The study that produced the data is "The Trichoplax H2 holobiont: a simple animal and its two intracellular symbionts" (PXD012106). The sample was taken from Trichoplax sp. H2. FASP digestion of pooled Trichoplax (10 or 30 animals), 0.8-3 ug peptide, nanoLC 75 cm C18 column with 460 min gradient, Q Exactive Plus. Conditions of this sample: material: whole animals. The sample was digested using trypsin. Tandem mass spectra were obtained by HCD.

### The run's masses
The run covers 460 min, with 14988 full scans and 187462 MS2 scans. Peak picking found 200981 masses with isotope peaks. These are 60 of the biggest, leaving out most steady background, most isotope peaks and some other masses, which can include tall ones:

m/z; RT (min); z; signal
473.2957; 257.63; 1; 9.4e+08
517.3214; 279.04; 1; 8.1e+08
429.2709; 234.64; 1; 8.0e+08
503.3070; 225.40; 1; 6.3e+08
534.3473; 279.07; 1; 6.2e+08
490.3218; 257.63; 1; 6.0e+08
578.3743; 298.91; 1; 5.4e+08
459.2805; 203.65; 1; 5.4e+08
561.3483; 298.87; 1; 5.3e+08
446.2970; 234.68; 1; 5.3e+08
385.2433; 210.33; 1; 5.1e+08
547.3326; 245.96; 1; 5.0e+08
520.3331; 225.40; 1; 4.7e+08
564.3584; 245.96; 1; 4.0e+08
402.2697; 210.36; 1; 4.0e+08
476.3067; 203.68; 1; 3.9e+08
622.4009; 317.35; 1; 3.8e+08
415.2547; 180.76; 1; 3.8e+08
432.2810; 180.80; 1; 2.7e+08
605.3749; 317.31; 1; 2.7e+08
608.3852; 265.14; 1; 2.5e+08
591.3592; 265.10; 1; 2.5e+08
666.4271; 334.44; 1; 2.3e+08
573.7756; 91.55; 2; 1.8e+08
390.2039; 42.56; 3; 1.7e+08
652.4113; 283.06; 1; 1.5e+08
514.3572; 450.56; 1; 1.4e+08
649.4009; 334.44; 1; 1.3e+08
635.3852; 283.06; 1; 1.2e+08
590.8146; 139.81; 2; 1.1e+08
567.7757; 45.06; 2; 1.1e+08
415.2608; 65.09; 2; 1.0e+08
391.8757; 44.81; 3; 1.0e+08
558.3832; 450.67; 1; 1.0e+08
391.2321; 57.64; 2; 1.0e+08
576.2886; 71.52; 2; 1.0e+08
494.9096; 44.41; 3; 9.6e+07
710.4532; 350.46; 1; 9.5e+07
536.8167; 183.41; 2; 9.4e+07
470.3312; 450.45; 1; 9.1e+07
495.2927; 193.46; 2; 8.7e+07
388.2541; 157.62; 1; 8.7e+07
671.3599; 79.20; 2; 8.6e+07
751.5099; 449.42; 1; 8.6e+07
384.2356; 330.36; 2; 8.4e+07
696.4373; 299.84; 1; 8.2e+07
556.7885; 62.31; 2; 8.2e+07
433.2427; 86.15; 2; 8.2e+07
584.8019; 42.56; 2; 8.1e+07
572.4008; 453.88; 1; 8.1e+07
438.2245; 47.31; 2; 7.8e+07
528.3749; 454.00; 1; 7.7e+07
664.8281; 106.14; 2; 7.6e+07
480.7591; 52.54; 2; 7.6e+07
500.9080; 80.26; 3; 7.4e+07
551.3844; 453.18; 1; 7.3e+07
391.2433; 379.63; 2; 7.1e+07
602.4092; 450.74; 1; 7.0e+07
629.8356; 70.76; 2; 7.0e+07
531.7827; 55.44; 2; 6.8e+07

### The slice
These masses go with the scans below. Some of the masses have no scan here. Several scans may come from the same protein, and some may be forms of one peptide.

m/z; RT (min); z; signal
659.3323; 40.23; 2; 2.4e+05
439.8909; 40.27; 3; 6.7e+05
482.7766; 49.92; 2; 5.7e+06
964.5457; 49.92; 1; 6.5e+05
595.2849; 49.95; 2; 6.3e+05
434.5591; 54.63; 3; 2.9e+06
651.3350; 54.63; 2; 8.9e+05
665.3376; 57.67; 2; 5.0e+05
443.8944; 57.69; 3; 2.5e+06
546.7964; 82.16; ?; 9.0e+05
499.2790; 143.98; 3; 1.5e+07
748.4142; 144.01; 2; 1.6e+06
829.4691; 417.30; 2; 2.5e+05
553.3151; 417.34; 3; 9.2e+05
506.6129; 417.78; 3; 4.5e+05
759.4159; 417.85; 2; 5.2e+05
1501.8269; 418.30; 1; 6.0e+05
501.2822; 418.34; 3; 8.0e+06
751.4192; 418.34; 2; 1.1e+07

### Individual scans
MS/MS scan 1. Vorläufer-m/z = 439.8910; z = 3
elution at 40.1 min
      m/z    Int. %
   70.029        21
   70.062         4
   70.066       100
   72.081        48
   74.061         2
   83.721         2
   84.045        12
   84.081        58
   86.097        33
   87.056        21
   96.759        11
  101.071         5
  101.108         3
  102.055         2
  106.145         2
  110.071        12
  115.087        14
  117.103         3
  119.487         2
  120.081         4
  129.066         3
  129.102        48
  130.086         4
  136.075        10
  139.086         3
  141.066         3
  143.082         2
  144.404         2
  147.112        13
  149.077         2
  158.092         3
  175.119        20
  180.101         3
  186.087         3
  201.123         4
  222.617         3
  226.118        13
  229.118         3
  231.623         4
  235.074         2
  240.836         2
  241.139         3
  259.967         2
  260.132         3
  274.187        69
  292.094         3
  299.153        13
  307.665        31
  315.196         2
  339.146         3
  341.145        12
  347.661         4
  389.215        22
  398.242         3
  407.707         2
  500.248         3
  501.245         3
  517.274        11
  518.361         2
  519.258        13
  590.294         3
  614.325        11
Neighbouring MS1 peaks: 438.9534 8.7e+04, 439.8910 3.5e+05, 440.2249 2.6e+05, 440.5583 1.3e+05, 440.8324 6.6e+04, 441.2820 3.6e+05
First choice: KVSM(ox)GANPQDVR
Assignment confidence: very high, 99%
Assignments: [(70.066, "immonium P"), (72.081, "immonium V"), (84.045, "immonium Q-NH3"), (84.081, "immonium K-NH3"), (87.056, "immonium N"), (101.071, "immonium Q"), (101.108, "a1"), (129.066, "internal-GA"), (158.092, "y1-NH3"), (175.119, "y1"), (186.087, "internal-AN"), (222.617, "b4-H2O²⁺"), (226.118, "internal-PQ"), (231.623, "b4²⁺"), (235.074, "internal-SM(ox)"), (260.132, "b5²⁺"), (274.187, "y2"), (292.094, "internal-SM(ox)G"), (299.153, "y5-NH3²⁺"), (307.665, "y5²⁺"), (341.145, "internal-PQD"), (389.215, "y3"), (398.242, "b4-CH4SO"), (500.248, "y4-NH3"), (501.245, "b5-H2O"), (517.274, "y4"), (519.258, "b5"), (590.294, "b6"), (614.325, "y5")]

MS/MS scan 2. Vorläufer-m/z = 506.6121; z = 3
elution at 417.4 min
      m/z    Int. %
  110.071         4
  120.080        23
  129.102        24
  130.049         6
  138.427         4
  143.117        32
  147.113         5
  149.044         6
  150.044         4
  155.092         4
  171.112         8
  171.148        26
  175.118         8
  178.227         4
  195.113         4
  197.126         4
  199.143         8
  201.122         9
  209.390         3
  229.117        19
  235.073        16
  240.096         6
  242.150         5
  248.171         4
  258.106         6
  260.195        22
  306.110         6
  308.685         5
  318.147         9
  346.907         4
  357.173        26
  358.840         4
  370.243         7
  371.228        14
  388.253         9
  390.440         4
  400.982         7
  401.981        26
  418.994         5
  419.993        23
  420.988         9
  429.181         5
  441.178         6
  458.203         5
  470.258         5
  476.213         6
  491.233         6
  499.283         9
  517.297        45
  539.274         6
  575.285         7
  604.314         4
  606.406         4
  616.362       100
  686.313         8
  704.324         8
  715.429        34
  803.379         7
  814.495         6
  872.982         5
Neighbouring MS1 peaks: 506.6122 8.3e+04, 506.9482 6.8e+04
First choice: GIM(ox)SAVEVVVEQLK
Assignment confidence: very high, 99%
Assignments: [(129.102, "y1-H2O"), (143.117, "a2"), (147.113, "y1"), (171.112, "b2"), (171.148, "internal-VV-CO"), (199.143, "internal-VV"), (201.122, "internal-VE-CO"), (229.117, "internal-VE"), (235.073, "internal-M(ox)S"), (240.096, "internal-EQ-H2O"), (242.150, "internal-QL"), (258.106, "internal-EQ"), (260.195, "y2"), (306.110, "internal-M(ox)SA"), (308.685, "y5²⁺"), (318.147, "b3"), (357.173, "internal-VEQ"), (370.243, "y3-H2O"), (371.228, "y3-NH3"), (388.253, "y3"), (458.203, "b5-H2O"), (470.258, "internal-VEQL"), (476.213, "b5"), (499.283, "y4-H2O"), (517.297, "y4"), (575.285, "b6"), (616.362, "y5"), (686.313, "b7-H2O"), (704.324, "b7"), (715.429, "y6"), (814.495, "y7")]

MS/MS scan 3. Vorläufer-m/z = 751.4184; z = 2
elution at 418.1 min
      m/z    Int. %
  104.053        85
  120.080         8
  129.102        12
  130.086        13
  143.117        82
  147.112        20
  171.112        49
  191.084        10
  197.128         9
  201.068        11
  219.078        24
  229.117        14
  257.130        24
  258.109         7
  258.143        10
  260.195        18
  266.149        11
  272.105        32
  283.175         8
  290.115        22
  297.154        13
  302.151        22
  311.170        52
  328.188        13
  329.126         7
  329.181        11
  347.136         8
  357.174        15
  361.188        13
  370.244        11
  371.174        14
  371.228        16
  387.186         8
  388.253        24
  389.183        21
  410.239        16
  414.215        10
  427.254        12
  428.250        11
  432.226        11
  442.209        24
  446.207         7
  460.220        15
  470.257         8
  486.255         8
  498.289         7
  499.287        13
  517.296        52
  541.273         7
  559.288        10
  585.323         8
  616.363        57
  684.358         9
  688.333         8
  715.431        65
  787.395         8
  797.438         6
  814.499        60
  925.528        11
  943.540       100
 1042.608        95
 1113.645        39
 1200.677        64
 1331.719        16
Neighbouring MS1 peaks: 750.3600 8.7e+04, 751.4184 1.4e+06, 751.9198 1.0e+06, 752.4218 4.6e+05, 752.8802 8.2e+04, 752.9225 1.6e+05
Compared with scan 2, this peptide measures about 15.99 Da lighter. Shared peaks include scan 2's b2, y1, y2, y3, y4, y5, y6 and y7. Shifted by that mass: that scan's b3 to 302.151, b5 to 460.220, b6 to 559.288, b7 to 688.333.
First choice: GIMSAVEVVVEQLK
Assignment confidence: very high, 99%
Assignments: [(104.053, "immonium M"), (129.102, "y1-H2O"), (130.086, "y1-NH3"), (143.117, "a2"), (147.112, "y1"), (171.112, "b2"), (191.084, "internal-MS-CO"), (201.068, "internal-MS-H2O"), (219.078, "internal-MS"), (229.117, "internal-VE"), (258.109, "internal-EQ"), (258.143, "internal-SAV"), (260.195, "y2"), (272.105, "internal-MSA-H2O"), (290.115, "internal-MSA"), (302.151, "b3"), (357.174, "internal-VEQ"), (361.188, "a4"), (370.244, "y3-H2O"), (371.174, "b4-H2O"), (371.228, "y3-NH3"), (387.186, "internal-SAVE"), (388.253, "y3"), (389.183, "b4"), (427.254, "internal-VEVV"), (432.226, "a5"), (442.209, "b5-H2O"), (460.220, "b5"), (470.257, "internal-VEQL"), (499.287, "y4-H2O"), (517.296, "y4"), (541.273, "b6-H2O"), (559.288, "b6"), (616.363, "y5"), (688.333, "b7"), (715.431, "y6"), (787.395, "b8"), (814.499, "y7"), (925.528, "y8-H2O"), (943.540, "y8"), (1042.608, "y9"), (1113.645, "y10"), (1200.677, "y11"), (1331.719, "y12")]

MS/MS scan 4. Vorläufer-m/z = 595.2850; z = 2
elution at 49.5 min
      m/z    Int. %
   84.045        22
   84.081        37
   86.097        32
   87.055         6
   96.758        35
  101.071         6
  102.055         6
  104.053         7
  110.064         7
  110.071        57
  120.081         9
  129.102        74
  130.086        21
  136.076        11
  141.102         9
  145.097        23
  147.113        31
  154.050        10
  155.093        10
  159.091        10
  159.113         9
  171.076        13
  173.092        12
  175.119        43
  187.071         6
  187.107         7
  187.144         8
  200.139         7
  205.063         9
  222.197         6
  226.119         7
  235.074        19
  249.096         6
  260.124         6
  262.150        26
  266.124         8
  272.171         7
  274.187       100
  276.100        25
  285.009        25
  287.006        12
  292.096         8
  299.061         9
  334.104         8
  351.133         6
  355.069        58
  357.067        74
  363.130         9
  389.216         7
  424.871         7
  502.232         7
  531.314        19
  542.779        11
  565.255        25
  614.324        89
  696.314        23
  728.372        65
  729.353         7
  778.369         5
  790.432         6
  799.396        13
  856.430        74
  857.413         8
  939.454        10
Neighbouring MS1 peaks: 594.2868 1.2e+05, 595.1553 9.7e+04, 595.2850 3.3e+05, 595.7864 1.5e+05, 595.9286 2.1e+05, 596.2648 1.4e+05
Against scan 1, the neutral mass is about 128.10 Da lighter. Recurring here: scan 1's y1, y2, y3 and y5.
First choice: VSM(ox)GANPQDVR
Assignment confidence: very high, 99%
Assignments: [(84.045, "immonium Q-NH3"), (87.055, "immonium N"), (101.071, "immonium Q"), (104.053, "immonium M"), (159.113, "a2"), (175.119, "y1"), (187.107, "b2"), (274.187, "y2"), (276.100, "internal-M(ox)GA"), (292.096, "internal-SM(ox)G"), (363.130, "internal-SM(ox)GA"), (389.216, "y3"), (502.232, "y9²⁺"), (614.324, "y5"), (728.372, "y6"), (799.396, "y7"), (856.430, "y8")]

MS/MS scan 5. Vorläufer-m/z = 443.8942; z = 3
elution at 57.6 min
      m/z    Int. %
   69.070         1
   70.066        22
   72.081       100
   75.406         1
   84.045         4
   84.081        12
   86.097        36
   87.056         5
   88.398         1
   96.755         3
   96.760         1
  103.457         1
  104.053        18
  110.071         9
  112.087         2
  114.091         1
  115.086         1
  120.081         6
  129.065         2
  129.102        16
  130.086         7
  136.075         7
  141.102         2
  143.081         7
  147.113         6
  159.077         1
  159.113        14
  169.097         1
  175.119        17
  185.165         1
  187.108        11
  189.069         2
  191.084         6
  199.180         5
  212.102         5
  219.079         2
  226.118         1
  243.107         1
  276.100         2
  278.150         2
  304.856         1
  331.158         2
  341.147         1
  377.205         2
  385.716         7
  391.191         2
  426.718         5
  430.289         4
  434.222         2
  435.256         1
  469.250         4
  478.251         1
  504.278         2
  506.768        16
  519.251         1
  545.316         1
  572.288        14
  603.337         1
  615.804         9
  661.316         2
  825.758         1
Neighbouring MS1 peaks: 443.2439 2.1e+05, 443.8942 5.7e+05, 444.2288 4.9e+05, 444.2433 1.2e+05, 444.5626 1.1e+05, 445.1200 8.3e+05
Against scan 4, the neutral mass is about 140.11 Da heavier. Recurring here: that scan's b2 and y1. Moved by the same mass, divided by the ion's charge: that scan's y9²⁺ to 572.288 (y10²⁺ here).
First choice: VSMGANPQDVRR
Assignment confidence: very high, 99%
Assignments: [(70.066, "immonium P"), (72.081, "immonium V"), (84.045, "immonium Q-NH3"), (87.056, "immonium N"), (104.053, "immonium M"), (112.087, "immonium R-NH3"), (129.065, "internal-GA"), (159.113, "a2"), (169.097, "b2-H2O"), (175.119, "y1"), (187.108, "b2"), (189.069, "internal-MG"), (191.084, "internal-SM-CO"), (212.102, "internal-NP"), (219.079, "internal-SM"), (226.118, "internal-PQ"), (243.107, "internal-GAN"), (276.100, "internal-SMG"), (341.147, "internal-PQD"), (377.205, "y6-NH3²⁺"), (385.716, "y6²⁺"), (430.289, "y3"), (434.222, "y7-NH3²⁺"), (469.250, "y8-H2O²⁺"), (478.251, "y8²⁺"), (506.768, "y9²⁺"), (545.316, "y4"), (572.288, "y10²⁺"), (615.804, "y11²⁺")]

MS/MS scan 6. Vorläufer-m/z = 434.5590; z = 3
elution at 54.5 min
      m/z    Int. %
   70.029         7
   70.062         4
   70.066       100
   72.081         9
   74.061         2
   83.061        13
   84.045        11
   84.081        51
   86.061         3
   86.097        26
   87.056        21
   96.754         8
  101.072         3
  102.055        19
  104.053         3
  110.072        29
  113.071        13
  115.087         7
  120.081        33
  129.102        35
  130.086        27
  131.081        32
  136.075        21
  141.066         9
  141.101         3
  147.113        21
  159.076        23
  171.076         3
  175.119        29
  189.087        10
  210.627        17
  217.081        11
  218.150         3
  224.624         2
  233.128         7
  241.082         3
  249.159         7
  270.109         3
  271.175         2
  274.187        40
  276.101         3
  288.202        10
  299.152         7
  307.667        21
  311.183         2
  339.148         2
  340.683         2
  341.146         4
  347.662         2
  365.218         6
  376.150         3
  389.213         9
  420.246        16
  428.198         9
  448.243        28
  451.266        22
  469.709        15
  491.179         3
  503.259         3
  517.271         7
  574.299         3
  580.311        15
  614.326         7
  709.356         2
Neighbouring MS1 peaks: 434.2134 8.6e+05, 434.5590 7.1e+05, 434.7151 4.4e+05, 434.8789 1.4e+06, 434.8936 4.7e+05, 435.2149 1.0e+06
Compared with scan 1, the neutral mass is about 16.00 Da lighter. The peaks in common include scan 1's y1, y2, y3, y4, y5 and y5²⁺. Moved by the same mass: that scan's b5 to 503.259, b6 to 574.299.
First choice: KVSMGANPQDVR
Assignment confidence: very high, 99%
Assignments: [(70.066, "immonium P"), (72.081, "immonium V"), (84.045, "immonium Q-NH3"), (84.081, "immonium K-NH3"), (87.056, "immonium N"), (101.072, "immonium Q"), (104.053, "immonium M"), (175.119, "y1"), (274.187, "y2"), (276.101, "internal-SMG"), (299.152, "y5-NH3²⁺"), (307.667, "y5²⁺"), (341.146, "internal-PQD"), (389.213, "y3"), (503.259, "b5"), (517.271, "y4"), (574.299, "b6"), (614.326, "y5")]

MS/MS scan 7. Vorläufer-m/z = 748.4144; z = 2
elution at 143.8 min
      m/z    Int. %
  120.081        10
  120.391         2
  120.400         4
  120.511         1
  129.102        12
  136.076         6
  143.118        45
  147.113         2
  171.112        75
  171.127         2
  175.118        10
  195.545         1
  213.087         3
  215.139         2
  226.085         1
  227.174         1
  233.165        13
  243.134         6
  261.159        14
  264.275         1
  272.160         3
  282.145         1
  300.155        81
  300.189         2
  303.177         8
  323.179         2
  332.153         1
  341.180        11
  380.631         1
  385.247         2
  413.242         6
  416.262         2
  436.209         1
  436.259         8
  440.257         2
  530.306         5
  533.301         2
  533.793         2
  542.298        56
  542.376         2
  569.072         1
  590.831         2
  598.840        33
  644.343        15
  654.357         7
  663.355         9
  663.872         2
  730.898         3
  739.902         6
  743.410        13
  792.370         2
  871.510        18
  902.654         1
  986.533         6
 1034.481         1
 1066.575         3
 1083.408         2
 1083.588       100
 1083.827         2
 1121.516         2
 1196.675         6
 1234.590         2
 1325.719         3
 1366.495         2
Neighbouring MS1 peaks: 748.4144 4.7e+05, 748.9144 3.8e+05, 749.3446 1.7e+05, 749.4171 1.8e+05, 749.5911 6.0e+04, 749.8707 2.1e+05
First choice: GIELPDKVNNIGAR
Assignment confidence: very high, 99%
Assignments: [(143.118, "a2"), (171.112, "b2"), (175.118, "y1"), (213.087, "internal-PD"), (215.139, "internal-IE-CO"), (243.134, "internal-IE"), (272.160, "a3"), (282.145, "b3-H2O"), (300.155, "b3"), (303.177, "y3"), (341.180, "internal-PDK"), (385.247, "a4"), (413.242, "b4"), (416.262, "y4"), (436.259, "y8²⁺"), (530.306, "y5"), (533.301, "y10-H2O²⁺"), (533.793, "y10-NH3²⁺"), (542.298, "y10²⁺"), (598.840, "y11²⁺"), (644.343, "y6"), (654.357, "y12-H2O²⁺"), (663.355, "y12²⁺"), (739.902, "precursor-NH3²⁺"), (743.410, "y7"), (871.510, "y8"), (986.533, "y9"), (1066.575, "y10-NH3"), (1083.588, "y10"), (1196.675, "y11"), (1325.719, "y12")]

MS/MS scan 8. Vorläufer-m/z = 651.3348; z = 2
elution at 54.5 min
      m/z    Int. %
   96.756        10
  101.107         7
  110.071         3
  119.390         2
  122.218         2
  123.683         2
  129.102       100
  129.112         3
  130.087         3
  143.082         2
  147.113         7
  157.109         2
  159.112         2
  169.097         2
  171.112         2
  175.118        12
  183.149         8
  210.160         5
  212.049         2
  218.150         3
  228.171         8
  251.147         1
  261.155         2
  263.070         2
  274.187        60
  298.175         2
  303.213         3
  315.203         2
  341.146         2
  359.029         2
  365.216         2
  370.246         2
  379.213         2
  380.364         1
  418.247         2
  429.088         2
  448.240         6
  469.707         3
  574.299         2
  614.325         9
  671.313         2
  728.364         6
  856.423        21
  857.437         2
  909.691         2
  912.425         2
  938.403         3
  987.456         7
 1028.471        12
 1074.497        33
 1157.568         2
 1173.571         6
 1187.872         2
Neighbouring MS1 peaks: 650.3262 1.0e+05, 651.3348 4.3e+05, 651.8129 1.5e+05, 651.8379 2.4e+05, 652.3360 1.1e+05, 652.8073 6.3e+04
The same neutral mass as scan 6, at another charge and at about the same time. Shared peaks include that scan's b6, y1, y2 and y5.
First choice: KVSMGANPQDVR
Assignment confidence: very high, 99%
Assignments: [(101.107, "a1"), (129.112, "immonium R"), (157.109, "y1-H2O"), (175.118, "y1"), (210.160, "b2-H2O"), (228.171, "b2"), (274.187, "y2"), (298.175, "b3-NH3"), (315.203, "b3"), (341.146, "internal-PQD"), (574.299, "b6"), (614.325, "y5"), (671.313, "b7-NH3"), (728.364, "y6"), (856.423, "y8"), (987.456, "y9"), (1028.471, "b10"), (1074.497, "y10"), (1173.571, "y11")]

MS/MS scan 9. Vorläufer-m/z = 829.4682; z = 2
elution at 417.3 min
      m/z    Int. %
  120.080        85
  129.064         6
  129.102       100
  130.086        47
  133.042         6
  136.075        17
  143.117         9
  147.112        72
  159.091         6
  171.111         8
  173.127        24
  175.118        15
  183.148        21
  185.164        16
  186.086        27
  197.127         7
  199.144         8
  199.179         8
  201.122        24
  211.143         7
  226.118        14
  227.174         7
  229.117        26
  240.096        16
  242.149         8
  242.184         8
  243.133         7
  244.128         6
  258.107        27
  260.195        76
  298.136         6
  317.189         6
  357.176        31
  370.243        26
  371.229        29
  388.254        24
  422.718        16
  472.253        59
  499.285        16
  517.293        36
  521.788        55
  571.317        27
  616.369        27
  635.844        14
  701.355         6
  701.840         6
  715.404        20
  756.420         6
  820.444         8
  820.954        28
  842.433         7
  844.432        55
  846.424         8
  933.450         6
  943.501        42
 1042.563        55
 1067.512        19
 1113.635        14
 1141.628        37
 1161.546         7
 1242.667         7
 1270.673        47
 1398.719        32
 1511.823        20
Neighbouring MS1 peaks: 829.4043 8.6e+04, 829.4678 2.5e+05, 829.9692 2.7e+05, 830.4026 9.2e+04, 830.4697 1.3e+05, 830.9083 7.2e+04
Against scan 3, this peptide measures about 156.10 Da heavier. Recurring here: scan 3's y1, y2, y3, y4, y5 and y10. Moved by the same mass: scan 3's b6 to 715.404 (b7 here), b7 to 844.432 (b8 here), b8 to 943.501 (b9 here).
First choice: RGIMSAVEVVVEQLK
Assignment confidence: very high, 99%
Assignments: [(129.102, "y1-H2O"), (130.086, "y1-NH3"), (143.117, "internal-GI-CO"), (147.112, "y1"), (171.111, "internal-GI"), (199.144, "internal-VV"), (201.122, "internal-VE-CO"), (229.117, "internal-VE"), (240.096, "internal-EQ-H2O"), (242.149, "internal-QL"), (242.184, "y2-H2O"), (258.107, "internal-EQ"), (260.195, "y2"), (357.176, "internal-VEQ"), (370.243, "y3-H2O"), (371.229, "y3-NH3"), (388.254, "y3"), (422.718, "b8²⁺"), (472.253, "b9²⁺"), (499.285, "y4-H2O"), (517.293, "y4"), (521.788, "b10²⁺"), (571.317, "b11²⁺"), (616.369, "y5"), (635.844, "b12²⁺"), (715.404, "b7"), (756.420, "b14²⁺"), (820.444, "precursor-H2O²⁺"), (820.954, "precursor-NH3²⁺"), (844.432, "b8"), (943.501, "b9"), (1042.563, "b10"), (1113.635, "y10"), (1141.628, "b11"), (1270.673, "b12"), (1398.719, "b13"), (1511.823, "b14")]

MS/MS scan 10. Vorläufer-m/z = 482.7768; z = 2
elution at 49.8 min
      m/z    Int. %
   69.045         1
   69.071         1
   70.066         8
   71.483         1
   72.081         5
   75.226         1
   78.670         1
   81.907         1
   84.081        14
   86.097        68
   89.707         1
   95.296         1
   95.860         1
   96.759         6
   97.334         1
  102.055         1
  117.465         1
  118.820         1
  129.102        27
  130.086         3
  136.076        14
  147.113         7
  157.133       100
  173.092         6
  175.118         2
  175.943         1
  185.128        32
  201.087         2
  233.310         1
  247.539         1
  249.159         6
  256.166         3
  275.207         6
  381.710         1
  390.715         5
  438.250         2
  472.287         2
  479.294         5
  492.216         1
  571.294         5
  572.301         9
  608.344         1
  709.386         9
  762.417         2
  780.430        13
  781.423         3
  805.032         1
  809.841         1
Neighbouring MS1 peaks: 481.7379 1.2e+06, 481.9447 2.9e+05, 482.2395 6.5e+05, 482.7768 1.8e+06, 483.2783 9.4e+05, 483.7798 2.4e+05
First choice: AIATEGFKK
Assignment confidence: very high, 99%
Assignments: [(84.081, "immonium K-NH3"), (86.097, "immonium L/I"), (102.055, "immonium E"), (129.102, "y1-H2O"), (130.086, "y1-NH3"), (147.113, "y1"), (157.133, "a2"), (173.092, "internal-AT"), (185.128, "b2"), (256.166, "b3"), (275.207, "y2"), (381.710, "y7-H2O²⁺"), (390.715, "y7²⁺"), (438.250, "y8-H2O²⁺"), (479.294, "y4"), (608.344, "y5"), (709.386, "y6"), (762.417, "y7-H2O"), (780.430, "y7")]

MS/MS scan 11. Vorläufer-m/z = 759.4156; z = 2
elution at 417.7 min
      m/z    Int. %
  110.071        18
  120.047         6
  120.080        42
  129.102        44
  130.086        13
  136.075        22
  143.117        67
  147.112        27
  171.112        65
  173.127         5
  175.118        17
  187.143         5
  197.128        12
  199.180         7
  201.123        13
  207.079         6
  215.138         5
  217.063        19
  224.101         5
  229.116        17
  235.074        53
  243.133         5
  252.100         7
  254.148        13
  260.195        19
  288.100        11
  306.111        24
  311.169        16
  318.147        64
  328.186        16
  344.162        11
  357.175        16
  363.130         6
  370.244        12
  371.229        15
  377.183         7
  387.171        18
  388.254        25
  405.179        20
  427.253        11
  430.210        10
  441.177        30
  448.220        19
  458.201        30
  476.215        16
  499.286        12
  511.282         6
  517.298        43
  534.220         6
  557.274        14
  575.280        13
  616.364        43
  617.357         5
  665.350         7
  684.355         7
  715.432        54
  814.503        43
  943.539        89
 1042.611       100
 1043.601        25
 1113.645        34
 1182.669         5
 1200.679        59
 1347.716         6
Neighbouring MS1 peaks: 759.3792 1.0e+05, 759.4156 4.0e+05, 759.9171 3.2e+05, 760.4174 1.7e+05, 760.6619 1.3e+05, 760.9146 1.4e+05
Same neutral mass as scan 2, in a different charge state and at about the same time. Shared peaks include that scan's b6, y1, y2, y3, y4, y5, y6 and y7.
First choice: GIM(ox)SAVEVVVEQLK
Assignment confidence: very high, 99%
Assignments: [(129.102, "y1-H2O"), (130.086, "y1-NH3"), (143.117, "a2"), (147.112, "y1"), (171.112, "b2"), (201.123, "internal-VE-CO"), (207.079, "internal-M(ox)S-CO"), (217.063, "internal-M(ox)S-H2O"), (229.116, "internal-VE"), (235.074, "internal-M(ox)S"), (254.148, "b3-CH4SO"), (260.195, "y2"), (288.100, "internal-M(ox)SA-H2O"), (306.111, "internal-M(ox)SA"), (318.147, "b3"), (328.186, "internal-VEV"), (357.175, "internal-VEQ"), (370.244, "y3-H2O"), (371.229, "y3-NH3"), (377.183, "a4"), (387.171, "b4-H2O"), (388.254, "y3"), (405.179, "b4"), (427.253, "internal-VEVV"), (448.220, "a5"), (458.201, "b5-H2O"), (476.215, "b5"), (499.286, "y4-H2O"), (511.282, "b6-CH4SO"), (517.298, "y4"), (557.274, "b6-H2O"), (575.280, "b6"), (616.364, "y5"), (665.350, "y12-H2O²⁺"), (715.432, "y6"), (814.503, "y7"), (943.539, "y8"), (1042.611, "y9"), (1113.645, "y10"), (1182.669, "y11-H2O"), (1200.679, "y11"), (1347.716, "y12")]

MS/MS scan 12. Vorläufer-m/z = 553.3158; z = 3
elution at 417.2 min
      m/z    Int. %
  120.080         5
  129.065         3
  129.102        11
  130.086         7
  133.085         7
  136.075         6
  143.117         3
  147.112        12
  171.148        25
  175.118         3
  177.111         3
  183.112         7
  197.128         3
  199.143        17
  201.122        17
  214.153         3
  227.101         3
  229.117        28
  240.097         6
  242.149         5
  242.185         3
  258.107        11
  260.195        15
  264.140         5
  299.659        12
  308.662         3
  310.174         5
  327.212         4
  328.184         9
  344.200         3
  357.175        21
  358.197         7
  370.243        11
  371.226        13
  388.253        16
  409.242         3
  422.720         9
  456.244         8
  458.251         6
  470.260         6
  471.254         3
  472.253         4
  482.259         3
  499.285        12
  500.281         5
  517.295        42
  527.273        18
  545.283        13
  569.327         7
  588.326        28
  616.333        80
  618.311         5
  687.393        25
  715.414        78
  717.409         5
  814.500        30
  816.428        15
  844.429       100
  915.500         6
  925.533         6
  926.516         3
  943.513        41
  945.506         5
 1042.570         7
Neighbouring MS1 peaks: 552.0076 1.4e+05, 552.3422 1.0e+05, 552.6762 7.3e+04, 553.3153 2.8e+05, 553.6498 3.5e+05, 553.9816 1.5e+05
Same neutral mass as scan 9, in a different charge state and at about the same time. Recurring here: scan 9's b8, b8²⁺, b9²⁺, b10, y1, y2, y3 and y4.
First choice: RGIMSAVEVVVEQLK
Assignment confidence: very high, 99%
Assignments: [(129.102, "y1-H2O"), (130.086, "y1-NH3"), (147.112, "y1"), (171.148, "internal-VV-CO"), (199.143, "internal-VV"), (201.122, "internal-VE-CO"), (214.153, "internal-QL-CO"), (229.117, "internal-VE"), (240.097, "internal-EQ-H2O"), (242.149, "internal-QL"), (242.185, "y2-H2O"), (258.107, "internal-EQ"), (260.195, "y2"), (264.140, "b5-H2O²⁺"), (299.659, "b6-H2O²⁺"), (308.662, "b6²⁺"), (310.174, "internal-VEV-H2O"), (327.212, "b3"), (328.184, "internal-VEV"), (357.175, "internal-VEQ"), (358.197, "b7²⁺"), (370.243, "y3-H2O"), (371.226, "y3-NH3"), (388.253, "y3"), (422.720, "b8²⁺"), (456.244, "internal-VVEQ"), (458.251, "b4"), (470.260, "internal-VEQL"), (472.253, "b9²⁺"), (499.285, "y4-H2O"), (517.295, "y4"), (527.273, "b5-H2O"), (545.283, "b5"), (814.500, "y7"), (844.429, "b8"), (925.533, "y8-H2O"), (926.516, "y8-NH3"), (1042.570, "b10")]

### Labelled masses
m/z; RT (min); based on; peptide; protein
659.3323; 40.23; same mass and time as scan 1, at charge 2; KVSM(ox)GANPQDVR; Heat shock protein 60 (B3RR11)
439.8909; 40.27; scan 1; KVSM(ox)GANPQDVR; Heat shock protein 60 (B3RR11)
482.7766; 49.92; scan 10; AIATEGFKK; Heat shock protein 60 (B3RR11)
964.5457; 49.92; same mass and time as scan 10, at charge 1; AIATEGFKK; Heat shock protein 60 (B3RR11)
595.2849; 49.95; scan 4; VSM(ox)GANPQDVR; Heat shock protein 60 (B3RR11)
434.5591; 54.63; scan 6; KVSMGANPQDVR; Heat shock protein 60 (B3RR11)
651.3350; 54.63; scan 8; KVSMGANPQDVR; Heat shock protein 60 (B3RR11)
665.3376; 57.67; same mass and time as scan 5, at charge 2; VSMGANPQDVRR; Heat shock protein 60 (B3RR11)
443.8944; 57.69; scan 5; VSMGANPQDVRR; Heat shock protein 60 (B3RR11)
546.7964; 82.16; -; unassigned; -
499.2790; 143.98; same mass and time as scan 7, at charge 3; GIELPDKVNNIGAR; Heat shock protein 60 (B3RR11)
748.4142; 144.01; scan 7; GIELPDKVNNIGAR; Heat shock protein 60 (B3RR11)
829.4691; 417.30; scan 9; RGIMSAVEVVVEQLK; Heat shock protein 60 (B3RR11)
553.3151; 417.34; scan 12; RGIMSAVEVVVEQLK; Heat shock protein 60 (B3RR11)
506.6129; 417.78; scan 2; GIM(ox)SAVEVVVEQLK; Heat shock protein 60 (B3RR11)
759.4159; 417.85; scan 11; GIM(ox)SAVEVVVEQLK; Heat shock protein 60 (B3RR11)
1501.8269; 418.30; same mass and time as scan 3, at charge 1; GIMSAVEVVVEQLK; Heat shock protein 60 (B3RR11)
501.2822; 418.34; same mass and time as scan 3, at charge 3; GIMSAVEVVVEQLK; Heat shock protein 60 (B3RR11)
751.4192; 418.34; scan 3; GIMSAVEVVVEQLK; Heat shock protein 60 (B3RR11)

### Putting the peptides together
- Scans 1, 2, 3, 4, 5, 6, 7, 8, 9, 10, 11 and 12: 7 peptides of Heat shock protein 60 (TRIADDRAFT_54071, B3RR11, Trichoplax adhaerens). These scans cover residues 84-97 and 123-157 of its 578 residues.